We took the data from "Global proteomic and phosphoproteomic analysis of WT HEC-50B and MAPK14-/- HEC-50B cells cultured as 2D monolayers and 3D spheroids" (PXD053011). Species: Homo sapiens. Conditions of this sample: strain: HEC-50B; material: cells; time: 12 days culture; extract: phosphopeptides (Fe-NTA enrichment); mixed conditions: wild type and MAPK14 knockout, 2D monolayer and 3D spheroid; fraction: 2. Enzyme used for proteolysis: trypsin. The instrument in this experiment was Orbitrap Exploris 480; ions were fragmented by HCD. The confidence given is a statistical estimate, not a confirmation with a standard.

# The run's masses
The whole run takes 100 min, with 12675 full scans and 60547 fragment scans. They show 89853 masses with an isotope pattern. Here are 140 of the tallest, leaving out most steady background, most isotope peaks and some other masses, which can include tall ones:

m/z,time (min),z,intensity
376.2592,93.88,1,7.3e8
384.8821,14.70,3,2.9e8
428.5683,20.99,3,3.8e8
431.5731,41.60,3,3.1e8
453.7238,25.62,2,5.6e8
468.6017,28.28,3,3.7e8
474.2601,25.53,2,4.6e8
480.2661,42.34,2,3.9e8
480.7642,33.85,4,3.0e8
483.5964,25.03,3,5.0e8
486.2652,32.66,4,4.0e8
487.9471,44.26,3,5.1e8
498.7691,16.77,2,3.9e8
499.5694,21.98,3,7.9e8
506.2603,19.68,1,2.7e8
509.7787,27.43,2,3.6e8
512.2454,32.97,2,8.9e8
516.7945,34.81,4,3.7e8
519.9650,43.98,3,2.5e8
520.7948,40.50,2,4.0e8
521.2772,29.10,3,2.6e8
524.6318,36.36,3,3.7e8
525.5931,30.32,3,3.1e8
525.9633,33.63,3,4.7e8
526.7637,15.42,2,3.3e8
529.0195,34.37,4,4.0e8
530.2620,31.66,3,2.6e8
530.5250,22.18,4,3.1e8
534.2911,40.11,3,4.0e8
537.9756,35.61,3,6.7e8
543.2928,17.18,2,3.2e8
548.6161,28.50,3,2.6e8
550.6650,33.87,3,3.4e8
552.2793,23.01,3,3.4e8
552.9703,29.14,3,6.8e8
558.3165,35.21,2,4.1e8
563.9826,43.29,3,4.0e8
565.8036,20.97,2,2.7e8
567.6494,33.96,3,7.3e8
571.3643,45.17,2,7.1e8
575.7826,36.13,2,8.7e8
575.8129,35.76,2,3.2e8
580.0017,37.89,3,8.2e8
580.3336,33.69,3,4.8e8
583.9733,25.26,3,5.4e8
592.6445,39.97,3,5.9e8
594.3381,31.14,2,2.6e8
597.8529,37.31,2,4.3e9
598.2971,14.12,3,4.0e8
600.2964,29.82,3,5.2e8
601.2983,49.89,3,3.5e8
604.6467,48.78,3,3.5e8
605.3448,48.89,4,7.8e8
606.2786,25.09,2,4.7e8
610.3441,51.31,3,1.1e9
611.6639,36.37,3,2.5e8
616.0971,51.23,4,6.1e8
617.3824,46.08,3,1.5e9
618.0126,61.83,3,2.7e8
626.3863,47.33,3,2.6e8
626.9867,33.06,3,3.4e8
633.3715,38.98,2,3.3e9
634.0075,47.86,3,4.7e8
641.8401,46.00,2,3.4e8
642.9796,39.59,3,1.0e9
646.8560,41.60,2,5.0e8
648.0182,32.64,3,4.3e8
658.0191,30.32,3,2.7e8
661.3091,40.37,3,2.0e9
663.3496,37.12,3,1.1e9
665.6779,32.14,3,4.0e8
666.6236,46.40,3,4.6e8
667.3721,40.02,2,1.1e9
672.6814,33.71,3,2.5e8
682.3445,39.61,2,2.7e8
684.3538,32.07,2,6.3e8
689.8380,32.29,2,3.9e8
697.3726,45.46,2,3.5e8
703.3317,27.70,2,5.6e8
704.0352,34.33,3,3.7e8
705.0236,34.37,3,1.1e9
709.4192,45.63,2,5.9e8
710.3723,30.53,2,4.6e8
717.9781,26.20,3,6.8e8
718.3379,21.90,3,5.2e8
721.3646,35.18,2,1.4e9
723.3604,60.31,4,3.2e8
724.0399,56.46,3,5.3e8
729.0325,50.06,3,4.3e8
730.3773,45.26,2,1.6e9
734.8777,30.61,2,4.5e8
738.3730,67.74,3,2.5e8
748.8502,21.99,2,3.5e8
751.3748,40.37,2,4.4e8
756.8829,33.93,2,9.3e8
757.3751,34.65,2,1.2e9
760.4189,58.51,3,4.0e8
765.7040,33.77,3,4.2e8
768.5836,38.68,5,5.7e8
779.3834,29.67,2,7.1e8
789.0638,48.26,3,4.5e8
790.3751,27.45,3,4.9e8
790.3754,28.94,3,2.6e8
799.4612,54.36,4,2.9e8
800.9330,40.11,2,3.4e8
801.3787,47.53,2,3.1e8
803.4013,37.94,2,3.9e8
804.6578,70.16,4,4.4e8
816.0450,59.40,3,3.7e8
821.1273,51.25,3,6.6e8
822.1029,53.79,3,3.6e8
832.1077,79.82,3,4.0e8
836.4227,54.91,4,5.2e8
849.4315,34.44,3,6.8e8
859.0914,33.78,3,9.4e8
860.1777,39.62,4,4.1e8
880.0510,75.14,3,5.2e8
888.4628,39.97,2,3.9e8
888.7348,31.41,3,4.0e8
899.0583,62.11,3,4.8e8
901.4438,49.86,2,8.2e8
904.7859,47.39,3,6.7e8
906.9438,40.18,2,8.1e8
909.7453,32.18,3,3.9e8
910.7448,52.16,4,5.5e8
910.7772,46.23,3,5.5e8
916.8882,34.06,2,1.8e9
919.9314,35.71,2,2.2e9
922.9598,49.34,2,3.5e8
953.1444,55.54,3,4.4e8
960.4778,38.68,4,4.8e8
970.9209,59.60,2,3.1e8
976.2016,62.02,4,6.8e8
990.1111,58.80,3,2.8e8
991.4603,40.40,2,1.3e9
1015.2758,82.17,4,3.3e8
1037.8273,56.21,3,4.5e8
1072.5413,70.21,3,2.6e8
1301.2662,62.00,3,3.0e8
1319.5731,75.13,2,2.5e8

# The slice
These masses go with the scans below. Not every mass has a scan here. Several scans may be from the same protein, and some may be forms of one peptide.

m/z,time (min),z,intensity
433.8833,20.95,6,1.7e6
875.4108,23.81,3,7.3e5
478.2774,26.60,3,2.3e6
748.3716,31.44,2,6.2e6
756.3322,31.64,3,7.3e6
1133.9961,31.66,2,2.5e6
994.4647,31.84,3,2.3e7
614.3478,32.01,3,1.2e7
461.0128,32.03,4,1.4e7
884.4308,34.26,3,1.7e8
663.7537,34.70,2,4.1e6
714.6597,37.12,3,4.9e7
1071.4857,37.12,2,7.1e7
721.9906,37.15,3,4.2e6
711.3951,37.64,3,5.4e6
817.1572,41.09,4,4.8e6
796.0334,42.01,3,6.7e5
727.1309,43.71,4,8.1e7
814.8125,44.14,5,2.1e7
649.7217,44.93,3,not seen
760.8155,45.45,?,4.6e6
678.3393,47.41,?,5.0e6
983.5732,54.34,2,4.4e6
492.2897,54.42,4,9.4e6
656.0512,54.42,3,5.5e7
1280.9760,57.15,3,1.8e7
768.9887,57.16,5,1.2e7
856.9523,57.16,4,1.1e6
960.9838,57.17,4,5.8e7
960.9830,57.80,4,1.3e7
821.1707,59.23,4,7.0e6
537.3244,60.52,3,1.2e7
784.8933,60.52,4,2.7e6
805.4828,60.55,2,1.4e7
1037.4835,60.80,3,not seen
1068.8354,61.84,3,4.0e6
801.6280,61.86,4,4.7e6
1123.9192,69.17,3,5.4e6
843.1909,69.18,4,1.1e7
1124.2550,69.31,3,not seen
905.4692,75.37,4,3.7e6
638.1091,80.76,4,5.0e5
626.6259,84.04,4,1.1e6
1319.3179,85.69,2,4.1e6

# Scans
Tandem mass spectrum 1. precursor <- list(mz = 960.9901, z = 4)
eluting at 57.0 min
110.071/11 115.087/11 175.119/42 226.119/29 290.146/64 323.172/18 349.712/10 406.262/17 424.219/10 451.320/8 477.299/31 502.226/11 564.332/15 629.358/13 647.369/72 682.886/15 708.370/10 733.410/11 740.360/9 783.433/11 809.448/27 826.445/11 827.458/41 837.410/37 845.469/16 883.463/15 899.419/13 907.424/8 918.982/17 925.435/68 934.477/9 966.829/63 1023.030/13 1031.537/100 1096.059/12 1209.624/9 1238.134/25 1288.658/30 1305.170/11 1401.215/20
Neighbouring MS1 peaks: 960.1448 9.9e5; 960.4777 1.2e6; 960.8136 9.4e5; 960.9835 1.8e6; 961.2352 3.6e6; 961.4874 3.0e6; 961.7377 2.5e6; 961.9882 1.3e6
ID: (tmtpro)-TAST(ph)PTPPQTGGGLEPQANGETPQVAVIVRPDDR
Certainty: highly likely
From: Eukaryotic translation initiation factor 4 gamma 1 (EIF4G1, Q04637)
What each peak is:
175.12: y(1)
226.12: int(PQ)
290.15: y(2)
323.17: int(PPQ)
406.26: b(1)
424.22: int(TPPQ)
477.30: b(2)
502.23: y(4)
564.33: b(3)
647.37: b(4)-H3PO4
682.89: y(12)++
733.41: y(13)++
826.45: y(15)++
845.47: b(6)-H3PO4
883.46: y(16)++
918.98: y(17)++
925.44: b(6)-H2O
934.48: y(27)+++
966.83: y(28)+++
1023.03: y(19)-NH3++
1031.54: y(19)++
1096.06: y(20)++
1209.62: y(23)++
1238.13: y(24)++
1288.66: y(25)++
1401.22: y(27)++

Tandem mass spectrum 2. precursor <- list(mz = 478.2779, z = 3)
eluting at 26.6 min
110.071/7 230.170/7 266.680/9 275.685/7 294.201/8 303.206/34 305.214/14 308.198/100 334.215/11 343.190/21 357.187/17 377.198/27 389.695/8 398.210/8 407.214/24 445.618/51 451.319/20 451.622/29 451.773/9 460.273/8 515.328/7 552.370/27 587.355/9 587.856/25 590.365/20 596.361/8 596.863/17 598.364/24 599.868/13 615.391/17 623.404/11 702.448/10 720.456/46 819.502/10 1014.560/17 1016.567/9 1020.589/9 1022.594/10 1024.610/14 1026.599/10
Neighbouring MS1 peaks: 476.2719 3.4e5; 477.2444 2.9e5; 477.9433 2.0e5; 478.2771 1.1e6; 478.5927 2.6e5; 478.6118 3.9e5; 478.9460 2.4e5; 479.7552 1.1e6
ID: (tmtpro)-ART(ph)PATK(tmtpro)
Certainty: almost certain
From: Eukaryotic translation initiation factor 4 gamma 1 (EIF4G1, Q04637)
What each peak is:
266.68: b(2)++
305.21: cleaved tag
308.20: b(3)-H3PO4++
357.19: b(3)++
445.62: precursor-H3PO4+++
451.32: y(1)
515.33: b(2)-NH3
552.37: y(2)
615.39: b(3)-H3PO4
623.40: y(3)
702.45: y(4)-H2O
720.46: y(4)

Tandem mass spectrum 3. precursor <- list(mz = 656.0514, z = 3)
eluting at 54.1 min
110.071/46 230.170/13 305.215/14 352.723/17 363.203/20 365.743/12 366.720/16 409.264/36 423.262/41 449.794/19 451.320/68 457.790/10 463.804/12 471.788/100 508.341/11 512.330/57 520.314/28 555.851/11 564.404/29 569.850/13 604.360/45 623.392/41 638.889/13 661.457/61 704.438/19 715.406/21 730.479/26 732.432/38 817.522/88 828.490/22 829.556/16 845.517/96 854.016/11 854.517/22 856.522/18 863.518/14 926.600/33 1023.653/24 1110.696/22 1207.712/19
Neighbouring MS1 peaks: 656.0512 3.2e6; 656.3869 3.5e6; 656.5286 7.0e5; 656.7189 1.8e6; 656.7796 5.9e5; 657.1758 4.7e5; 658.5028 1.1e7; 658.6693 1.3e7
ID: (tmtpro)-REAALPPVS(ph)PLK(tmtpro)
Certainty: almost certain
From: Eukaryotic translation initiation factor 4 gamma 1 (EIF4G1, Q04637)
What each peak is:
305.22: cleaved tag
365.74: y(4)-H3PO4++
366.72: b(4)++
423.26: b(5)++
451.32: y(1)
463.80: y(6)-H3PO4++
471.79: b(6)++
512.33: y(7)-H3PO4++
520.31: b(7)++
564.40: y(2)
569.85: b(8)++
604.36: b(9)-H3PO4++
623.39: precursor-H3PO4+++
661.46: y(3)
704.44: a(4)
715.41: b(4)-NH3
730.48: y(4)-H3PO4
732.43: b(4)
817.52: a(5)
828.49: b(5)-NH3
845.52: b(5)
926.60: y(6)-H3PO4
1023.65: y(7)-H3PO4
1207.71: b(9)-H3PO4

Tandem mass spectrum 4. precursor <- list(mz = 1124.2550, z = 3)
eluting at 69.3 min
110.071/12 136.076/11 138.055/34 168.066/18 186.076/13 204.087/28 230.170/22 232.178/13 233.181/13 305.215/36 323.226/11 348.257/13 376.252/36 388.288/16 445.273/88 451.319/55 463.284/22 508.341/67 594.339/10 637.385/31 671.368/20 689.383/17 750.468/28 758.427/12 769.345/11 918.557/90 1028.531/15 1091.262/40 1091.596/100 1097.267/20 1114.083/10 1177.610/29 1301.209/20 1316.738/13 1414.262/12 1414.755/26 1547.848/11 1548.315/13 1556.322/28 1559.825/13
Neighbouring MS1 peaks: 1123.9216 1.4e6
ID: (tmtpro)-AS(ph)PEPELQLRPYQMEVAQPALEGK(tmtpro) with an M+1 precursor
Certainty: highly likely
From: Interferon-induced helicase C domain-containing protein 1 (IFIH1, Q9BYX4)
What each peak is:
136.08: Y immonium
305.22: cleaved tag
348.26: a(1)
376.25: b(1)
445.27: b(2)-H3PO4
451.32: y(1)
508.34: y(2)
637.39: y(3)
671.37: b(4)-H3PO4
750.47: y(4)
769.35: b(4)
918.56: y(6)
1028.53: b(15)-H3PO4++
1091.26: precursor-H3PO4+++
1091.60: precursor-H3PO4+++ 13C
1177.61: b(18)-H3PO4++
1301.21: y(20)++
1414.26: y(22)++
1414.76: y(22)++ 13C

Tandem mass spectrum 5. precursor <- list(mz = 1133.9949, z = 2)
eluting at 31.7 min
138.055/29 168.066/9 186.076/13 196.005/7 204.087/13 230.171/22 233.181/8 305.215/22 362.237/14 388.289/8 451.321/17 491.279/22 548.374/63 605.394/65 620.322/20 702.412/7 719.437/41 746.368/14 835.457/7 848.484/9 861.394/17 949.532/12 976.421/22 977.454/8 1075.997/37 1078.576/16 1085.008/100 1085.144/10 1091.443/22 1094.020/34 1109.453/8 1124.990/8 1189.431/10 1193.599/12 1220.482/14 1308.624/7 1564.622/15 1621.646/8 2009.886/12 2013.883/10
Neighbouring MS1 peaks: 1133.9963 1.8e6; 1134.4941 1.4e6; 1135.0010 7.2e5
ID: (tmtpro)-GEEGS(ph)DDDETENGPK(tmtpro)
Certainty: almost certain
From: RNA polymerase-associated protein CTR9 homolog (CTR9, Q6PD62)
What each peak is:
305.22: cleaved tag
362.24: b(1)
451.32: y(1)
491.28: b(2)
548.37: y(2)
605.39: y(3)
620.32: b(3)
702.41: y(4)-NH3
719.44: y(4)
746.37: b(5)-H3PO4
848.48: y(5)
861.39: b(6)-H3PO4
949.53: y(6)
976.42: b(7)-H3PO4
1078.58: y(7)
1085.01: precursor-H3PO4++
1091.44: b(8)-H3PO4
1124.99: precursor-H2O++
1189.43: b(8)
1193.60: y(8)
1220.48: b(9)-H3PO4
1308.62: y(9)
1564.62: b(12)-H3PO4
1621.65: b(13)-H3PO4

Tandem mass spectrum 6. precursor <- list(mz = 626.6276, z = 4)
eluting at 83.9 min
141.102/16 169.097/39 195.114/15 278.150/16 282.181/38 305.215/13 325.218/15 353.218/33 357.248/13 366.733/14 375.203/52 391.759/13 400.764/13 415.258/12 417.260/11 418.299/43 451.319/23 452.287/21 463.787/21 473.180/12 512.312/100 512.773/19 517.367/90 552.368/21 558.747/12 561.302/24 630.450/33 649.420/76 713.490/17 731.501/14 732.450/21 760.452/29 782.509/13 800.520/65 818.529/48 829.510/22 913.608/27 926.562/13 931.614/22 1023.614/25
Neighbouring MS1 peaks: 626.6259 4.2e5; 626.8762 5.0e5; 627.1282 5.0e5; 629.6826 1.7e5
ID: (tmtpro)-IVLTSLPALAVPPPT(ph)PTK(tmtpro)
Certainty: almost certain
From: Deformed epidermal autoregulatory factor 1 homolog (DEAF1, O75398)
What each peak is:
141.10: int(PA-CO)
169.10: int(PA)
195.11: int(PP)
282.18: int(LPA)
305.22: cleaved tag
353.22: int(PALA)
366.73: y(4)-H3PO4++
415.26: y(5)-H3PO4++
418.30: b(1)
451.32: y(1)
452.29: int(PALAV)
463.79: y(6)-H3PO4++
473.18: int(PPPT(ph))
512.31: y(7)-H3PO4++
512.77: y(6)++
517.37: b(2)
552.37: y(2)
561.30: y(7)++
630.45: b(3)
649.42: y(3)
713.49: b(4)-H2O
731.50: b(4)
800.52: b(5)-H2O
818.53: b(5)
829.51: y(5)-H3PO4
913.61: b(6)-H2O
926.56: y(6)-H3PO4
931.61: b(6)
1023.61: y(7)-H3PO4

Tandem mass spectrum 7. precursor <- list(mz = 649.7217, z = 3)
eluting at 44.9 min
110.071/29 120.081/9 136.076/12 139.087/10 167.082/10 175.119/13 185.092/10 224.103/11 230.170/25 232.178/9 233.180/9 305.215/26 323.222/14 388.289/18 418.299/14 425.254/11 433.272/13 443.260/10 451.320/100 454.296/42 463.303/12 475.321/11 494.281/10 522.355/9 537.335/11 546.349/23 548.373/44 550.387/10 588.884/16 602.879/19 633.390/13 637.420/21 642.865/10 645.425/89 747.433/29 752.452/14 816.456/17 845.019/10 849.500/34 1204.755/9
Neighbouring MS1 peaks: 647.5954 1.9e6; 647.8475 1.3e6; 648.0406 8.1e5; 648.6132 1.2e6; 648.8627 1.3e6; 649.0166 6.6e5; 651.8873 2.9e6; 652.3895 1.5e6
ID: (tmtpro)-TK(tmtpro)S(ph)PSLPPK(tmtpro)
Certainty: more likely than not
Other contenders: (tmtpro)-TK(tmtpro)SPS(ph)LPPK(tmtpro) (less likely); (tmtpro)-T(ph)K(tmtpro)SPSLPPK(tmtpro) (less likely)
From: ETS domain-containing protein Elk-3 (ELK3, P41970)
What each peak is for the leading candidate:
167.08: int(PS-H2O)
185.09: int(PS)
305.22: cleaved tag
323.22: y(3)++
451.32: y(1)
454.30: b(3)-H3PO4++
494.28: b(3)-H2O++
546.35: b(5)-H3PO4++
548.37: y(2)
602.88: b(6)-H3PO4++
642.87: b(6)-H2O++
645.43: y(3)
1204.76: b(6)-H3PO4

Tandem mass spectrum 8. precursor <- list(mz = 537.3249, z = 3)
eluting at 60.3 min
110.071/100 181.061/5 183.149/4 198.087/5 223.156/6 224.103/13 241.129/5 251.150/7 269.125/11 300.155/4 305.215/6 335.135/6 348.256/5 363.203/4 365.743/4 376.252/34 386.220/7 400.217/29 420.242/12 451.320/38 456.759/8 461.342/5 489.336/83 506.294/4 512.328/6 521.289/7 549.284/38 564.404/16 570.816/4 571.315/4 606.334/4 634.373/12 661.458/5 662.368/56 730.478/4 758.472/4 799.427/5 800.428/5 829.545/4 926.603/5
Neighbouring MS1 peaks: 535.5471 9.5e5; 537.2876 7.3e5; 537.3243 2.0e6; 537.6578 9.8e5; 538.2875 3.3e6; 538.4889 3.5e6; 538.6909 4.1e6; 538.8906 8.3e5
Relative to scan 3, this peptide measures about 356.18 Da lighter. The peaks in common include that scan's y(1), y(2) and y(3). Moved by the same mass: scan 3's b(4) to 376.25 (b(1) here), b(5) to 489.34 (b(2) here).
ID: (tmtpro)-ALPPVS(ph)PLK(tmtpro)
Certainty: almost certain
From: Eukaryotic translation initiation factor 4 gamma 1 (EIF4G1, Q04637)
What each peak is:
305.22: cleaved tag
348.26: a(1)
365.74: y(4)-H3PO4++
376.25: b(1)
451.32: y(1)
461.34: a(2)
489.34: b(2)
512.33: y(7)-H3PO4++
564.40: y(2)
661.46: y(3)
730.48: y(4)-H3PO4
829.55: y(5)-H3PO4
926.60: y(6)-H3PO4

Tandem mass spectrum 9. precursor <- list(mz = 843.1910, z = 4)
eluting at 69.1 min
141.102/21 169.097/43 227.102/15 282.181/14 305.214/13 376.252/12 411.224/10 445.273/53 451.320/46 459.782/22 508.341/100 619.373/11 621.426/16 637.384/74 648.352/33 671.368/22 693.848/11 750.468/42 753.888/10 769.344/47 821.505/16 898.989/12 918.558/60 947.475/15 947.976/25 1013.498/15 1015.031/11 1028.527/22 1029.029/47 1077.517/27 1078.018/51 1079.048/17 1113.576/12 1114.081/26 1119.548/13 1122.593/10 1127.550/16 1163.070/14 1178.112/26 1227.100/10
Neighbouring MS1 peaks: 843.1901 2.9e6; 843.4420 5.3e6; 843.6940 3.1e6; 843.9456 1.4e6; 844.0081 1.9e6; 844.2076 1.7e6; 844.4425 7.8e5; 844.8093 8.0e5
ID: (tmtpro)-AS(ph)PEPELQLRPYQMEVAQPALEGK(tmtpro)
Certainty: almost certain
From: Interferon-induced helicase C domain-containing protein 1 (IFIH1, Q9BYX4)
What each peak is:
141.10: int(PA-CO)
169.10: int(PA)
227.10: int(PE)
282.18: int(PAL)
305.21: cleaved tag
376.25: b(1)
411.22: int(PALE)
445.27: b(2)-H3PO4
451.32: y(1)
459.78: y(6)++
508.34: y(2)
619.37: y(3)-H2O
637.38: y(3)
671.37: b(4)-H3PO4
750.47: y(4)
769.34: b(4)
821.51: y(5)
918.56: y(6)
947.48: b(13)++
947.98: b(13)++ 13C
1028.53: b(15)-H3PO4++
1029.03: b(15)-H3PO4++ 13C
1077.52: b(15)++
1078.02: b(15)++ 13C
1113.58: b(17)-H3PO4++
1114.08: b(17)-H3PO4++ 13C

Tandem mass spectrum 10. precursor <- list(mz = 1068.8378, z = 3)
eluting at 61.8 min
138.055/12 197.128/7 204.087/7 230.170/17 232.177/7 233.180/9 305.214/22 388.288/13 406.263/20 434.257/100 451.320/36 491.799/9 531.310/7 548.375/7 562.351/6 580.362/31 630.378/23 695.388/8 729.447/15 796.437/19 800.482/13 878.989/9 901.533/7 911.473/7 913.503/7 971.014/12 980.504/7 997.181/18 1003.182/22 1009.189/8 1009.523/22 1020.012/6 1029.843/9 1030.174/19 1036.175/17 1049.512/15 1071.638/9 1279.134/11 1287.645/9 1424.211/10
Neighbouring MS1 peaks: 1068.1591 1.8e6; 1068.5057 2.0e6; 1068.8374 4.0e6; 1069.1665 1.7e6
ID: (tmtpro)-EPVVATVALTEARDS(ph)DSS(ph)DTDEK(tmtpro) with an M+1 precursor
Certainty: about even
Other contenders: (tmtpro)-EPVVATVALTEARDS(ph)DS(ph)SDTDEK(tmtpro) with an M+1 precursor (less likely); (tmtpro)-EPVVATVALT(ph)EARDSDSS(ph)DTDEK(tmtpro) with an M+1 precursor (less likely)
From: Ubiquitin carboxyl-terminal hydrolase 20 (USP20, Q9Y2K6)
What each peak is for the leading candidate:
197.13: int(PV)
305.21: cleaved tag
406.26: a(1)
434.26: b(1)
451.32: y(1)
531.31: b(2)
562.35: y(2)-H2O
580.36: y(2)
630.38: b(3)
695.39: y(3)
729.45: b(4)
796.44: y(4)
800.48: b(5)
878.99: b(14)++
901.53: b(6)
911.47: y(5)
913.50: b(15)-H3PO4++
971.01: b(16)-H3PO4++
1020.01: b(16)++
1071.64: b(8)

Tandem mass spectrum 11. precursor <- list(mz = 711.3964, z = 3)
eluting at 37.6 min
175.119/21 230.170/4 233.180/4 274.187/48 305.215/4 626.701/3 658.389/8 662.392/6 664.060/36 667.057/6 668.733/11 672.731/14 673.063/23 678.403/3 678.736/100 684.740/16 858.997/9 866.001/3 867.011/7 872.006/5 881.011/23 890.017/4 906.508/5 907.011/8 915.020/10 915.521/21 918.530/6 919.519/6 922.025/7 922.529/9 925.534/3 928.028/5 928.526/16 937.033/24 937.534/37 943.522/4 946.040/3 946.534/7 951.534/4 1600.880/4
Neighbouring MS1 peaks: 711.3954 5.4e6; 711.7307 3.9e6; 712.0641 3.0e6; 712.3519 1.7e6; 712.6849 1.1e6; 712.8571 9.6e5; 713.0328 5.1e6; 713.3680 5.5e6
ID: (tmtpro)-K(tmtpro)T(ph)SSSSRPLPEVR
Certainty: less likely
Other contenders: (tmtpro)-K(tmtpro)TSSSS(ph)RPLPEVR (less likely); (tmtpro)-K(tmtpro)TSSS(ph)SRPLPEVR (less likely); (tmtpro)-K(tmtpro)TSS(ph)SSRPLPEVR (less likely)
From: SH3 and PX domain-containing protein 2B (SH3PXD2B, A1X283), if the peptide is right
What each peak is for the leading candidate:
175.12: y(1)
274.19: y(2)
305.22: cleaved tag
678.74: precursor-H3PO4+++
881.01: b(11)-H3PO4++
918.53: b(2)

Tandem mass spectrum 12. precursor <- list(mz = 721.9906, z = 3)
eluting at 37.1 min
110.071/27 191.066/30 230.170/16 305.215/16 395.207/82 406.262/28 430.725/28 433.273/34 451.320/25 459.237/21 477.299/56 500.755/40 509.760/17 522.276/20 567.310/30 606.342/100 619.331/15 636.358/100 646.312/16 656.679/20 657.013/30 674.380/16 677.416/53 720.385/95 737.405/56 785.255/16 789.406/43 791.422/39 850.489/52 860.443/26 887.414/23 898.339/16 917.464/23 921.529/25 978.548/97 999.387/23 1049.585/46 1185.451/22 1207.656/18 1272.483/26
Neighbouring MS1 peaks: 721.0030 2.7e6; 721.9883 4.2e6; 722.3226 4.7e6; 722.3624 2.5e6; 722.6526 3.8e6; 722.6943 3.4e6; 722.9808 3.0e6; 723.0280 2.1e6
ID: (tmtpro)-TAENATSGETLEENEAGD, carrying a sodium ion in place of a proton (+21.982 Da) at an undetermined site
Certainty: highly likely
From: Proliferation-associated protein 2G4 (PA2G4, Q9UQ80)
What each peak is:
191.07: y(2)
305.22: cleaved tag
406.26: b(1)
477.30: b(2)
606.34: b(3)
720.39: b(4)
785.26: y(7)
791.42: b(5)
898.34: y(8)
999.39: y(9)
1185.45: y(11)
1272.48: y(12)

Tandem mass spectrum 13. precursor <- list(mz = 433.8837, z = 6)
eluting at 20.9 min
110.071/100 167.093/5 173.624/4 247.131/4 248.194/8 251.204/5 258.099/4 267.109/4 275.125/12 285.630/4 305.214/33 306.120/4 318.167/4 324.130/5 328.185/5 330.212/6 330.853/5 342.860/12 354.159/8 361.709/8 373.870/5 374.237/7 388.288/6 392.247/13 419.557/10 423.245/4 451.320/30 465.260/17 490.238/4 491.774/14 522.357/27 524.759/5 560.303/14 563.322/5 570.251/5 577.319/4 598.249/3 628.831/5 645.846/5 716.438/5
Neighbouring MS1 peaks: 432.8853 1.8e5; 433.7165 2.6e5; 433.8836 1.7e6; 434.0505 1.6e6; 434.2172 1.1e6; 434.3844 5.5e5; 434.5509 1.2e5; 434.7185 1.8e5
ID: (tmtpro)-SSSRPC(cam)S(ph)PVHHHEGHAK(tmtpro)
Certainty: highly likely
From: Ubiquitin carboxyl-terminal hydrolase 20 (USP20, Q9Y2K6)
What each peak is:
110.07: H immonium
247.13: int(HH-CO)
267.11: int(HE)
275.13: int(HH)
305.21: cleaved tag
306.12: int(HEG-H2O)
324.13: int(HEG)
328.19: y(6)+++
330.21: y(3)++
361.71: b(4)++
373.87: y(7)+++
392.25: b(1)
419.56: y(8)+++
423.25: y(5)++
451.32: y(1)
491.77: y(6)++
522.36: y(2)
524.76: b(7)-H3PO4++
560.30: y(7)++
628.83: y(8)++
716.44: y(4)

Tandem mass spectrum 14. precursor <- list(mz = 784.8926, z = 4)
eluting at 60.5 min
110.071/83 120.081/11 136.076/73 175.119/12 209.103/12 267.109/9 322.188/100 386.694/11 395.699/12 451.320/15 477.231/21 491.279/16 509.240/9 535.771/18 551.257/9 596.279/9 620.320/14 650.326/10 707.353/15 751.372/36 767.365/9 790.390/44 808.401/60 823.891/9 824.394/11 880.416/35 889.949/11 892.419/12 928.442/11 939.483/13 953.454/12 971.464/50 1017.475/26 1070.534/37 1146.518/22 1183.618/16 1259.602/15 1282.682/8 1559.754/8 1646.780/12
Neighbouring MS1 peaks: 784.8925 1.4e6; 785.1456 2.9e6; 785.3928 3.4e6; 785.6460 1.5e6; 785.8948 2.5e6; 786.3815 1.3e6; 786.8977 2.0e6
ID: (tmtpro)-ADESTYVLVAHSGSGVIEHETVNDFR
Certainty: almost certain
From: Interferon-induced helicase C domain-containing protein 1 (IFIH1, Q9BYX4)
What each peak is:
110.07: H immonium
120.08: F immonium
136.08: Y immonium
175.12: y(1)
209.10: int(AH)
267.11: int(EH)
322.19: y(2)
491.28: b(2)
509.24: y(8)++
551.26: y(4)
620.32: b(3)
650.33: y(5)
707.35: b(4)
751.37: y(6)
790.39: b(5)-H2O
808.40: b(5)
823.89: y(15)++
824.39: y(15)++ 13C
880.42: y(7)
889.95: b(15)++
892.42: y(16)++
939.48: b(16)++
953.45: b(6)-H2O
971.46: b(6)
1017.48: y(8)
1070.53: b(7)
1146.52: y(9)
1183.62: b(8)
1259.60: y(10)
1282.68: b(9)
1559.75: y(14)
1646.78: y(15)

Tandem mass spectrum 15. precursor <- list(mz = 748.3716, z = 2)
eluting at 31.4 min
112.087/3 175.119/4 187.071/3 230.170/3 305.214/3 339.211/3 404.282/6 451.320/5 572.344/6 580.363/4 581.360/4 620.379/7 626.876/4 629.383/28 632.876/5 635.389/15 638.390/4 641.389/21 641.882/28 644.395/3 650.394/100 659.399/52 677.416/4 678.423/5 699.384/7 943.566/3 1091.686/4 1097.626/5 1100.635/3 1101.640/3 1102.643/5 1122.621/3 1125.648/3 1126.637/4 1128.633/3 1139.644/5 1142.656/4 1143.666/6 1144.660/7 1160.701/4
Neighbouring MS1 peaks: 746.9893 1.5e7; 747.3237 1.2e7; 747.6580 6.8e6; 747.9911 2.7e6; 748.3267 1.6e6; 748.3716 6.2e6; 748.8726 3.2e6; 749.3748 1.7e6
ID: (tmtpro)-VVQRSS(ph)LS(ph)R
Certainty: about even
Other contenders: (tmtpro)-VVQRS(ph)SLS(ph)R (about even)
From: Eukaryotic translation initiation factor 4 gamma 1 (EIF4G1, Q04637)
What each peak is for the leading candidate:
112.09: R-NH3 immonium
175.12: y(1)
305.21: cleaved tag
404.28: b(1)
699.38: precursor-H3PO4++
943.57: b(6)-H3PO4

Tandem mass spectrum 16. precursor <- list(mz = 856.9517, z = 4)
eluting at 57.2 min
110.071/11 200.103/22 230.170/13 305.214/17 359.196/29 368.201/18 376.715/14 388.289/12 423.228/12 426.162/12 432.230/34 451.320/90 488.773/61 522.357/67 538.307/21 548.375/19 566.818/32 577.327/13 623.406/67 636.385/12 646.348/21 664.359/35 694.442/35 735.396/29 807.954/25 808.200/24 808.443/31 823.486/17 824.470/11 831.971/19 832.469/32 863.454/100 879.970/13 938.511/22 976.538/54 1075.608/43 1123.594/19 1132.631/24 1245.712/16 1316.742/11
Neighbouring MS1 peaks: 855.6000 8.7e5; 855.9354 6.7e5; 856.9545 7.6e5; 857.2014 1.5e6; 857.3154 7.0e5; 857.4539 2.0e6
ID: (tmtpro)-NTGSAQLVGLAQENAAVSNTAGQDEATAK(tmtpro)
Certainty: almost certain
From: Protein phosphatase 1 regulatory subunit 21 (PPP1R21, Q6ZMI0)
What each peak is:
200.10: int(AQ)
305.21: cleaved tag
451.32: y(1)
522.36: y(2)
577.33: b(3)
623.41: y(3)
646.35: b(4)-H2O
664.36: b(4)
694.44: y(4)
735.40: b(5)
823.49: y(5)
863.45: b(6)
938.51: y(6)
976.54: b(7)
1075.61: b(8)
1123.59: y(8)
1132.63: b(9)
1245.71: b(10)
1316.74: b(11)

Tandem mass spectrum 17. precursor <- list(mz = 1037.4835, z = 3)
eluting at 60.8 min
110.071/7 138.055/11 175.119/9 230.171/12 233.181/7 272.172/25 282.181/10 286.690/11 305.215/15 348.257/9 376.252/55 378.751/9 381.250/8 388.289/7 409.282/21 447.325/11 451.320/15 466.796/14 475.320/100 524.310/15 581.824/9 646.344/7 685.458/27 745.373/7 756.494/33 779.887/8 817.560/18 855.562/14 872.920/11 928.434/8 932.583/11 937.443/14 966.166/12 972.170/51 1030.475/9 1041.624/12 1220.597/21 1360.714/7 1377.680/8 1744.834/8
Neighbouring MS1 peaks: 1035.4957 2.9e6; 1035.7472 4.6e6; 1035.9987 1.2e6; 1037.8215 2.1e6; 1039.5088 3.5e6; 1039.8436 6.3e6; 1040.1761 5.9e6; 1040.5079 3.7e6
ID: (tmtpro)-AVPIAVADEGES(ph)ES(ph)EDDDLK(tmtpro)PR
Certainty: almost certain
From: Ubiquitin carboxyl-terminal hydrolase 20 (USP20, Q9Y2K6)
What each peak is:
175.12: y(1)
272.17: y(2)
282.18: int(PIA)
305.22: cleaved tag
348.26: a(1)
376.25: b(1)
381.25: int(VPIA)
409.28: y(4)++
447.33: a(2)
466.80: y(5)++
475.32: b(2)
524.31: y(6)++
581.82: y(7)++
646.34: y(8)++
685.46: b(4)
745.37: y(10)-H3PO4++
756.49: b(5)
817.56: y(4)
855.56: b(6)
932.58: y(5)
1041.62: b(8)
1360.71: y(9)-H3PO4

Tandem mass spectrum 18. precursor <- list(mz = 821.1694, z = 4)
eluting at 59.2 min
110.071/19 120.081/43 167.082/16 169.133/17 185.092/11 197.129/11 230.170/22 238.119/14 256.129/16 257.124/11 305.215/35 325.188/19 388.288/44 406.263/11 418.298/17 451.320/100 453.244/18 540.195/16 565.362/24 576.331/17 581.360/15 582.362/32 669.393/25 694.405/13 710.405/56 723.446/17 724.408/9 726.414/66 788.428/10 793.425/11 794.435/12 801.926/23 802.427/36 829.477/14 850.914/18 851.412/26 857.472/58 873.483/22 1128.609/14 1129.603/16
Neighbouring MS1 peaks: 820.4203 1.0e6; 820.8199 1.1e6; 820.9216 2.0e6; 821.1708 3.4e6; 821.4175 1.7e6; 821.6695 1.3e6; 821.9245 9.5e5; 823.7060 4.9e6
ID: (tmtpro)-TTS(ph)FAESC(cam)K(tmtpro)PVQQPSAFGSMK(tmtpro) with an M+1 precursor
Certainty: about even
Other contenders: (tmtpro)-TT(ph)SFAESC(cam)K(tmtpro)PVQQPSAFGSMK(tmtpro) with an M+1 precursor (less likely)
From: Glycogen synthase kinase-3 beta (GSK3B, P49841)
What each peak is for the leading candidate:
120.08: F immonium
238.12: int(PSA-H2O)
256.13: int(PSA)
305.22: cleaved tag
325.19: int(PVQ)
406.26: b(1)
451.32: y(1)
453.24: int(PVQQ)
576.33: b(3)-H3PO4
582.36: y(2)
669.39: y(3)
726.41: y(4)
794.44: b(5)-H3PO4
801.93: b(9)-H3PO4++
802.43: b(9)-H3PO4++ 13C
850.91: b(9)++
851.41: b(9)++ 13C
873.48: y(5)
1128.61: y(8)
1129.60: y(8) 13C

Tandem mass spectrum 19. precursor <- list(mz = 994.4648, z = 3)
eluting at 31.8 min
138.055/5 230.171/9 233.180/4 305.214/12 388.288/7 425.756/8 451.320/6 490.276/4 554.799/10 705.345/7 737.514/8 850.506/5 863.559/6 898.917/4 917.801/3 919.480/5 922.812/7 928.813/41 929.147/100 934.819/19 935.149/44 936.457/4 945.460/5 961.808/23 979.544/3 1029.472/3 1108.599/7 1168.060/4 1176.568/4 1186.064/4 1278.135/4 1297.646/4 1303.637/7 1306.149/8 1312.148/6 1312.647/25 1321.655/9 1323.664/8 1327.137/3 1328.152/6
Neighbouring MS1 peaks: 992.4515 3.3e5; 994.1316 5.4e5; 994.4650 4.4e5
ID: (tmtpro)-K(tmtpro)GS(ph)GS(ph)EQEGEDEEGGERK(tmtpro) with an M+1 precursor
Certainty: highly likely
From: RNA polymerase-associated protein CTR9 homolog (CTR9, Q6PD62)
What each peak is:
305.21: cleaved tag
425.76: y(5)++
451.32: y(1)
490.28: y(6)++
554.80: y(7)++
705.35: y(10)++
737.51: b(1)
850.51: y(5)
863.56: b(3)-H3PO4
979.54: y(6)
1108.60: y(7)

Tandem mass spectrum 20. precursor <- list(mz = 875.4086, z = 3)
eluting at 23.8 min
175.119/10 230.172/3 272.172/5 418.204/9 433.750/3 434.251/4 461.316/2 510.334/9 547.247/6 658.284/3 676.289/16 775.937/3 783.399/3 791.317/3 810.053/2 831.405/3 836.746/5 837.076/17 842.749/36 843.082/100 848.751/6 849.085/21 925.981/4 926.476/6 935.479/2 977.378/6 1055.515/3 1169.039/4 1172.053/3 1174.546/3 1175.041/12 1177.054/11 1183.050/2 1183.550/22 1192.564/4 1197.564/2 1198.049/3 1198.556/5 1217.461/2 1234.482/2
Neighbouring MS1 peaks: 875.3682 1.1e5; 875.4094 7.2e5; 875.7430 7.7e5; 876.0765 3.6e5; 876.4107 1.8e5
ID: (tmtpro)-RK(tmtpro)GS(ph)GSEQEGEDEEGGER
Certainty: highly likely
From: RNA polymerase-associated protein CTR9 homolog (CTR9, Q6PD62)
What each peak is:
175.12: y(1)
418.20: y(4)
461.32: b(1)
510.33: b(4)-H3PO4++
547.25: y(5)
658.28: y(6)-H2O
676.29: y(6)
791.32: y(7)
842.75: precursor-H3PO4+++
843.08: precursor-H3PO4+++ 13C
925.98: b(12)-H3PO4++
926.48: b(12)-H3PO4++ 13C
977.38: y(9)
1217.46: y(11)-NH3
1234.48: y(11)

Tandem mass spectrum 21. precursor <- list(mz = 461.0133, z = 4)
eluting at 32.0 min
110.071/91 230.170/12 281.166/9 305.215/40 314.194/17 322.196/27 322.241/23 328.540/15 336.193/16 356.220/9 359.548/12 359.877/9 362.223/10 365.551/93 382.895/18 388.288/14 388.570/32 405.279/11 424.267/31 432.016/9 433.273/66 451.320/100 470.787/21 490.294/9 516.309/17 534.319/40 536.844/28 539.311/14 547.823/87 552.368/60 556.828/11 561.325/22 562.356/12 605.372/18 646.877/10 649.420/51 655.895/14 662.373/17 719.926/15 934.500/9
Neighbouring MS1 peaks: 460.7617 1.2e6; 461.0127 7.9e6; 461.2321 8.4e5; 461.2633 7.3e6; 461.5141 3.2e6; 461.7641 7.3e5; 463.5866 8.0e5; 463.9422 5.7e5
ID: (tmtpro)-QTHLRAT(ph)PTK(tmtpro)
Certainty: almost certain
From: Zinc finger protein 574 (ZNF574, Q6ZN55)
What each peak is:
110.07: H immonium
305.22: cleaved tag
314.19: b(5)+++
336.19: b(3)++
405.28: a(1)
433.27: b(1)
451.32: y(1)
470.79: b(5)++
516.31: b(2)-H2O
534.32: b(2)
536.84: y(7)-H3PO4++
547.82: b(7)-H3PO4++
552.37: y(2)
605.37: y(8)-H3PO4++
646.88: b(9)-H3PO4++
649.42: y(3)
655.90: y(9)-H3PO4++

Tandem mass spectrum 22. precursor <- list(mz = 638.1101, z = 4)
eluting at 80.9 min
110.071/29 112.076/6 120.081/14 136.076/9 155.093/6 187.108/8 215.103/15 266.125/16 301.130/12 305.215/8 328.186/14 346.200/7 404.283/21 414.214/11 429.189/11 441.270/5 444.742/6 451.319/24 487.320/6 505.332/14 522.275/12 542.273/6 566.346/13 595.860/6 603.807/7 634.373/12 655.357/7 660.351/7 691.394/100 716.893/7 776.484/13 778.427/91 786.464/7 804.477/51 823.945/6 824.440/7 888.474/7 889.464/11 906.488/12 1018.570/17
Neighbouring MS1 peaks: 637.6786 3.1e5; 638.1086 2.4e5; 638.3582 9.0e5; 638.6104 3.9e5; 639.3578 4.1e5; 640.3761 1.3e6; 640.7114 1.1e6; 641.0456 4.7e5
ID: (tmtpro)-VTEGLVDVILYHQPDDK(tmtpro)
Certainty: almost certain
From: Heterogeneous nuclear ribonucleoprotein R (HNRNPR, O43390)
What each peak is:
110.07: H immonium
136.08: Y immonium
187.11: int(VD-CO)
215.10: int(VD)
266.13: int(HQ)
301.13: int(YH)
305.22: cleaved tag
328.19: int(LVD)
404.28: b(1)
414.21: int(LYH)
429.19: int(YHQ)
441.27: int(DVIL)
444.74: y(5)-H2O++
451.32: y(1)
487.32: b(2)-H2O
505.33: b(2)
522.28: y(6)++
542.27: int(LYHQ)
566.35: y(2)
603.81: y(7)++
634.37: b(3)
660.35: y(8)++
691.39: b(4)
716.89: y(9)++
776.48: a(5)
778.43: y(4)
786.46: b(5)-H2O
804.48: b(5)
823.95: y(11)++
824.44: y(11)++ 13C
888.47: y(5)-H2O
889.46: y(5)-NH3
906.49: y(5)
1018.57: b(7)

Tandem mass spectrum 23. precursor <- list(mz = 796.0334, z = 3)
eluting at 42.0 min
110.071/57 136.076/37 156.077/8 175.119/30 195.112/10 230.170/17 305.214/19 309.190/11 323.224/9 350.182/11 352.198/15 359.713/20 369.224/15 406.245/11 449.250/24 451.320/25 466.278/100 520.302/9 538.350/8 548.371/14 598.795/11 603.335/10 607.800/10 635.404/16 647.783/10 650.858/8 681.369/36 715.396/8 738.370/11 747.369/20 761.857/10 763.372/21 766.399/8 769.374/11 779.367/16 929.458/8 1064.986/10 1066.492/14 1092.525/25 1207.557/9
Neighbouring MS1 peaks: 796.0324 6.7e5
ID: (tmtpro)-S(ph)RSTAYEDYYYHPPPR
Certainty: about even
Other contenders: (tmtpro)-SRS(ph)TAYEDYYYHPPPR (about even); (tmtpro)-SRST(ph)AYEDYYYHPPPR (less likely)
From: Heterogeneous nuclear ribonucleoprotein R (HNRNPR, O43390)
What each peak is for the leading candidate:
110.07: H immonium
136.08: Y immonium
175.12: y(1)
195.11: int(PP)
305.21: cleaved tag
309.19: b(3)-H3PO4++
352.20: y(3)-NH3
359.71: b(4)-H3PO4++
369.22: y(3)
449.25: y(4)-NH3
466.28: y(4)
598.80: b(8)-H3PO4++
603.34: y(5)
647.78: b(8)++
761.86: b(10)-H3PO4++
763.37: precursor-H3PO4+++
766.40: y(6)
929.46: y(7)
1092.53: y(8)
1207.56: y(9)

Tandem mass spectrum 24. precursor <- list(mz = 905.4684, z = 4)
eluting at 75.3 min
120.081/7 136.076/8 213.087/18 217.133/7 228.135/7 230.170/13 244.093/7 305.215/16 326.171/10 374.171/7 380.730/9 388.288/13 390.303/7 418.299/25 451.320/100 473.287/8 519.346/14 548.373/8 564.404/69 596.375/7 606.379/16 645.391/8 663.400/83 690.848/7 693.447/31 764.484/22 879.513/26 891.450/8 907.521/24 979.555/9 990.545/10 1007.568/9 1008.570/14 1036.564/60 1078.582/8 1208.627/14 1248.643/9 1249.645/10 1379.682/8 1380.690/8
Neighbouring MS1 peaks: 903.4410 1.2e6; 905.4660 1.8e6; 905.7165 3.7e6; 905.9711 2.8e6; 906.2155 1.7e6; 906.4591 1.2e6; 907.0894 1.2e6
ID: (tmtpro)-ITSGPFEPDLYK(tmtpro)S(ph)EMEVQDAELK(tmtpro)
Certainty: highly likely
Other contenders: (tmtpro)-ITSGPFEPDLY(ph)K(tmtpro)SEMEVQDAELK(tmtpro) (less likely)
From: Proliferation-associated protein 2G4 (PA2G4, Q9UQ80)
What each peak is for the leading candidate:
120.08: F immonium
136.08: Y immonium
213.09: int(PD)
228.14: int(VQ)
244.09: int(QD)
305.22: cleaved tag
326.17: int(PDL)
374.17: int(PFE)
390.30: a(1)
418.30: b(1)
451.32: y(1)
519.35: b(2)
564.40: y(2)
596.38: int(YK(tmtpro))
606.38: b(3)
645.39: b(4)-H2O
663.40: b(4)
693.45: y(3)
764.48: y(4)
879.51: y(5)
907.52: b(6)
990.55: y(6)-NH3
1007.57: y(6)
1008.57: a(7)
1036.56: b(7)
1248.64: b(9)
1249.65: b(9) 13C

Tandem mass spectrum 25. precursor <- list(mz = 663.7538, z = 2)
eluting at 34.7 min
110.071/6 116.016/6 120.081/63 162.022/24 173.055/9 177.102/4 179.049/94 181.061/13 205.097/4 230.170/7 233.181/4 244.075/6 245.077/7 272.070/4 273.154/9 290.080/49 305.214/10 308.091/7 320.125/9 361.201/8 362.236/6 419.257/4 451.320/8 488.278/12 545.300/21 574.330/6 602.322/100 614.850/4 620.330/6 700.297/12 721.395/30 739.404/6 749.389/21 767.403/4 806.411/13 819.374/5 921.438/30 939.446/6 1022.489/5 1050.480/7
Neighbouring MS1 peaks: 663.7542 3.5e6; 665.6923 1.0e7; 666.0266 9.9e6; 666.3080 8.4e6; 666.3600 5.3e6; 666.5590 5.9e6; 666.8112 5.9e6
ID: (tmtpro)-GGS(ph)GGFGDEC(cam)
Certainty: almost certain
From: Basal cell adhesion molecule (BCAM, P50895)
What each peak is:
120.08: F immonium
173.06: int(GD)
177.10: int(GF-CO)
179.05: y(1)
205.10: int(GF)
245.08: int(DE)
290.08: y(2)-H2O
305.21: cleaved tag
308.09: y(2)
320.13: int(FGD)
362.24: b(1)
419.26: b(2)
488.28: b(3)-H3PO4
545.30: b(4)-H3PO4
602.32: b(5)-H3PO4
700.30: b(5)
749.39: b(6)-H3PO4
806.41: b(7)-H3PO4
921.44: b(8)-H3PO4
1050.48: b(9)-H3PO4

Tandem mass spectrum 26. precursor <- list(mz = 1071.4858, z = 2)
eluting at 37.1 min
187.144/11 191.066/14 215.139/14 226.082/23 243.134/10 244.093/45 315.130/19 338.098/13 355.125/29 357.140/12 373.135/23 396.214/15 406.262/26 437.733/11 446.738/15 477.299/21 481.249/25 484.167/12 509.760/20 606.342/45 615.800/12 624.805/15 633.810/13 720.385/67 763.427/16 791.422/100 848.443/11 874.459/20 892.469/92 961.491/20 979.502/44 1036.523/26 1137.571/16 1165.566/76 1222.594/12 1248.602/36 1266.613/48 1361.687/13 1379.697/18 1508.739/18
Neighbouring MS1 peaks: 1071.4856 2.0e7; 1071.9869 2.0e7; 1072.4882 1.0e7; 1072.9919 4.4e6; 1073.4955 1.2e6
Relative to scan 12, the neutral mass is about 21.99 Da lighter. Shared peaks include that scan's b(1), b(2), b(3), b(4), b(5) and y(2).
ID: (tmtpro)-TAENATSGETLEENEAGD
Certainty: almost certain
From: Proliferation-associated protein 2G4 (PA2G4, Q9UQ80)
What each peak is:
187.14: int(TL-CO)
191.07: y(2)
215.14: int(TL)
243.13: int(LE)
244.09: y(3)-H2O
315.13: int(AEN)
373.14: y(4)-H2O
406.26: b(1)
477.30: b(2)
606.34: b(3)
720.39: b(4)
763.43: a(5)
791.42: b(5)
874.46: b(6)-H2O
892.47: b(6)
961.49: b(7)-H2O
979.50: b(7)
1036.52: b(8)
1137.57: a(9)
1165.57: b(9)
1248.60: b(10)-H2O
1266.61: b(10)
1361.69: b(11)-H2O
1379.70: b(11)
1508.74: b(12)

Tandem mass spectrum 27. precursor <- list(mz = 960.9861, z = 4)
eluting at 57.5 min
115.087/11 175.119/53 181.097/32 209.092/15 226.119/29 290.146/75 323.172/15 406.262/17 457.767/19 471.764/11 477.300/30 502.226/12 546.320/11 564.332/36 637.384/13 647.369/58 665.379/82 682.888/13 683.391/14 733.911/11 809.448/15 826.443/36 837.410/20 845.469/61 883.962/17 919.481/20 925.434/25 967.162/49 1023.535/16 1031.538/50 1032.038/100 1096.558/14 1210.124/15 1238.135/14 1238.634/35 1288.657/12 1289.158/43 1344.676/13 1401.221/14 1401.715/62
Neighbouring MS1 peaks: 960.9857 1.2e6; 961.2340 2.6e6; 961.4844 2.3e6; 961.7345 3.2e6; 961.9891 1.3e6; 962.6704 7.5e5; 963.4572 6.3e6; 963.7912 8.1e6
The same precursor as scan 1. A modification may sit on another residue here, which would move the fragments between the two sites. The peaks in common include that scan's y(2), y(4), y(12)++, y(15)++, y(19)++, y(24)++, y(25)++ and y(27)++.
ID: (tmtpro)-TASTPT(ph)PPQTGGGLEPQANGETPQVAVIVRPDDR
Certainty: more likely than not
Other contenders: (tmtpro)-TAST(ph)PTPPQTGGGLEPQANGETPQVAVIVRPDDR (less likely)
From: Eukaryotic translation initiation factor 4 gamma 1 (EIF4G1, Q04637)
What each peak is for the leading candidate:
175.12: y(1)
226.12: int(PQ)
290.15: y(2)
323.17: int(PPQ)
406.26: b(1)
477.30: b(2)
502.23: y(4)
546.32: b(3)-H2O
564.33: b(3)
637.38: a(4)
647.37: b(4)-H2O
665.38: b(4)
682.89: y(12)++
683.39: y(12)++ 13C
826.44: y(15)++
845.47: b(6)-H3PO4
925.43: b(6)-H2O
1031.54: y(19)++
1032.04: y(19)++ 13C
1238.14: y(24)++
1238.63: y(24)++ 13C
1288.66: y(25)++
1401.22: y(27)++

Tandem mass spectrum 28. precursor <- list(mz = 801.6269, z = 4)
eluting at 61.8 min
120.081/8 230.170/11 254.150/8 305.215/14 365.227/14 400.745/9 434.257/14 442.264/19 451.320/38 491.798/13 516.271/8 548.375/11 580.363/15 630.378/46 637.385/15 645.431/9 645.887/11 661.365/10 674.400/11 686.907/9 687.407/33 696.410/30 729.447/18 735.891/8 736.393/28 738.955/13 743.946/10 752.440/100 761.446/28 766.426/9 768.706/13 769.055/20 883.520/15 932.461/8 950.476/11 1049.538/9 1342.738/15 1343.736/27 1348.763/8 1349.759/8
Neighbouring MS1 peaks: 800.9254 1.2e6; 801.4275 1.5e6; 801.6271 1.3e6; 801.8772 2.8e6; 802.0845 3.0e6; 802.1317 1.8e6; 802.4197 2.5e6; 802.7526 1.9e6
ID: (tmtpro)-EPVVAT(ph)VALTEARDS(ph)DSSDTDEK(tmtpro)
Certainty: less likely
Other contenders: (tmtpro)-EPVVAT(ph)VALTEARDSDS(ph)SDTDEK(tmtpro) (less likely); (tmtpro)-EPVVAT(ph)VALTEARDSDSS(ph)DTDEK(tmtpro) (less likely); (tmtpro)-EPVVAT(ph)VALT(ph)EARDSDSSDTDEK(tmtpro) (less likely)
From: Ubiquitin carboxyl-terminal hydrolase 20 (USP20, Q9Y2K6), if the peptide is right
What each peak is for the leading candidate:
305.22: cleaved tag
434.26: b(1)
451.32: y(1)
580.36: y(2)
630.38: b(3)
729.45: b(4)
883.52: b(6)-H3PO4
Probable co-eluting peptide: (tmtpro)-SVGDGETVEFDVVEGEK(tmtpro), 3+, precursor 802.08. Ions: y(3) 637.39, y(4) 766.43, b(7) 950.48, b(8) 1049.54

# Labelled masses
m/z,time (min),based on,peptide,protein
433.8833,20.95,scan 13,(tmtpro)-SSSRPC(cam)S(ph)PVHHHEGHAK(tmtpro),USP20
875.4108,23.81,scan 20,(tmtpro)-RK(tmtpro)GS(ph)GSEQEGEDEEGGER,CTR9
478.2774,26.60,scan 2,(tmtpro)-ART(ph)PATK(tmtpro),EIF4G1
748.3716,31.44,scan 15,(tmtpro)-VVQRSS(ph)LS(ph)R (site uncertain),EIF4G1
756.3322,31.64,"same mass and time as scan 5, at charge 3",(tmtpro)-GEEGS(ph)DDDETENGPK(tmtpro),CTR9
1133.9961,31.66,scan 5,(tmtpro)-GEEGS(ph)DDDETENGPK(tmtpro),CTR9
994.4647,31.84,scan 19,(tmtpro)-K(tmtpro)GS(ph)GS(ph)EQEGEDEEGGERK(tmtpro) with an M+1 precursor,CTR9
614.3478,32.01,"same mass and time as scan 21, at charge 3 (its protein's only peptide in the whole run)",(tmtpro)-QTHLRAT(ph)PTK(tmtpro),ZNF574 (rests on one peptide)
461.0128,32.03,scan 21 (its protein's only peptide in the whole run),(tmtpro)-QTHLRAT(ph)PTK(tmtpro),ZNF574 (rests on one peptide)
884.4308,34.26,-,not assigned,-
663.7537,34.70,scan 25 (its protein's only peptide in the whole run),(tmtpro)-GGS(ph)GGFGDEC(cam),BCAM (rests on one peptide)
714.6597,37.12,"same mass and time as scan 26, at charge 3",(tmtpro)-TAENATSGETLEENEAGD,PA2G4
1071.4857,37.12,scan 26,(tmtpro)-TAENATSGETLEENEAGD,PA2G4
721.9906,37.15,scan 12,"(tmtpro)-TAENATSGETLEENEAGD, carrying a sodium ion in place of a proton (+21.982 Da) at an undetermined site",PA2G4
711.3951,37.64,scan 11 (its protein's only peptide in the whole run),(tmtpro)-K(tmtpro)T(ph)SSSSRPLPEVR (only a guess),"SH3PXD2B, if the peptide is right (rests on one peptide)"
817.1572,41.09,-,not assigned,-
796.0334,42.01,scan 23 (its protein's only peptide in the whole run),(tmtpro)-S(ph)RSTAYEDYYYHPPPR (site uncertain),HNRNPR (rests on one peptide)
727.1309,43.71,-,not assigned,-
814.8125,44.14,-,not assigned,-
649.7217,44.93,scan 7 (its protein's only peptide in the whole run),(tmtpro)-TK(tmtpro)S(ph)PSLPPK(tmtpro) (site uncertain),ELK3 (rests on one peptide)
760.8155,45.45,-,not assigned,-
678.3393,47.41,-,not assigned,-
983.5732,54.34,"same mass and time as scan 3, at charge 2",(tmtpro)-REAALPPVS(ph)PLK(tmtpro),EIF4G1
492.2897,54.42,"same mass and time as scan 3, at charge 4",(tmtpro)-REAALPPVS(ph)PLK(tmtpro),EIF4G1
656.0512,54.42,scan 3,(tmtpro)-REAALPPVS(ph)PLK(tmtpro),EIF4G1
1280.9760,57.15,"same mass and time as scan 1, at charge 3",(tmtpro)-TAST(ph)PTPPQTGGGLEPQANGETPQVAVIVRPDDR,EIF4G1
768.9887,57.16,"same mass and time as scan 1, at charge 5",(tmtpro)-TAST(ph)PTPPQTGGGLEPQANGETPQVAVIVRPDDR,EIF4G1
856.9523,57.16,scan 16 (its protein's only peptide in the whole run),(tmtpro)-NTGSAQLVGLAQENAAVSNTAGQDEATAK(tmtpro),PPP1R21 (rests on one peptide)
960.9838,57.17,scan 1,(tmtpro)-TAST(ph)PTPPQTGGGLEPQANGETPQVAVIVRPDDR,EIF4G1
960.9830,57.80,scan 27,(tmtpro)-TASTPT(ph)PPQTGGGLEPQANGETPQVAVIVRPDDR (site uncertain),EIF4G1
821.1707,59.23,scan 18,(tmtpro)-TTS(ph)FAESC(cam)K(tmtpro)PVQQPSAFGSMK(tmtpro) with an M+1 precursor (site uncertain),GSK3B
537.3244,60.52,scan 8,(tmtpro)-ALPPVS(ph)PLK(tmtpro),EIF4G1
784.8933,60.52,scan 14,(tmtpro)-ADESTYVLVAHSGSGVIEHETVNDFR,IFIH1
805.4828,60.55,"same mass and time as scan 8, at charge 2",(tmtpro)-ALPPVS(ph)PLK(tmtpro),EIF4G1
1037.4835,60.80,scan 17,(tmtpro)-AVPIAVADEGES(ph)ES(ph)EDDDLK(tmtpro)PR,USP20
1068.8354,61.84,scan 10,(tmtpro)-EPVVATVALTEARDS(ph)DSS(ph)DTDEK(tmtpro) with an M+1 precursor (site uncertain),USP20
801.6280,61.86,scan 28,(tmtpro)-EPVVAT(ph)VALTEARDS(ph)DSSDTDEK(tmtpro) (only a guess),"USP20, if the peptide is right"
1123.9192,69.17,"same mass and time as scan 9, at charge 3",(tmtpro)-AS(ph)PEPELQLRPYQMEVAQPALEGK(tmtpro),IFIH1
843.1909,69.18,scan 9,(tmtpro)-AS(ph)PEPELQLRPYQMEVAQPALEGK(tmtpro),IFIH1
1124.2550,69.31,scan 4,(tmtpro)-AS(ph)PEPELQLRPYQMEVAQPALEGK(tmtpro) with an M+1 precursor,IFIH1
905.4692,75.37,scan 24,(tmtpro)-ITSGPFEPDLYK(tmtpro)S(ph)EMEVQDAELK(tmtpro) (site uncertain),PA2G4
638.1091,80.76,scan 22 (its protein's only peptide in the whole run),(tmtpro)-VTEGLVDVILYHQPDDK(tmtpro),HNRNPR (rests on one peptide)
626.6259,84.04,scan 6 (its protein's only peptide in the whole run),(tmtpro)-IVLTSLPALAVPPPT(ph)PTK(tmtpro),DEAF1 (rests on one peptide)
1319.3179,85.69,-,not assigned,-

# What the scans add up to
- Scans 1, 2, 3, 8, 15 and 27: 5 peptides of Eukaryotic translation initiation factor 4 gamma 1 (EIF4G1, Q04637). These scans cover residues 202-235, 1140-1148, 1177-1183 and 1223-1234 of its 1599 residues.
- Scans 4, 9 and 14: 2 peptides of Interferon-induced helicase C domain-containing protein 1 (IFIH1, Q9BYX4). These scans cover residues 300-323 and 825-850 of its 1025 residues.
- Scans 5, 19 and 20: 3 peptides of RNA polymerase-associated protein CTR9 homolog (CTR9, Q6PD62). These scans cover residues 938-956 and 966-980 of its 1173 residues.
- Scans 10, 13 and 17: 3 peptides of Ubiquitin carboxyl-terminal hydrolase 20 (USP20, Q9Y2K6). These scans cover residues 121-142, 249-271 and 388-404 of its 914 residues. Scan 28 may belong here too.
- Scans 12, 24 and 26: 2 peptides of Proliferation-associated protein 2G4 (PA2G4, Q9UQ80). These scans cover residues 333-355 and 377-394 of its 394 residues.
- Scans 22 and 23: 2 peptides of Heterogeneous nuclear ribonucleoprotein R (HNRNPR, O43390). These scans cover residues 269-285 and 426-441 of its 633 residues.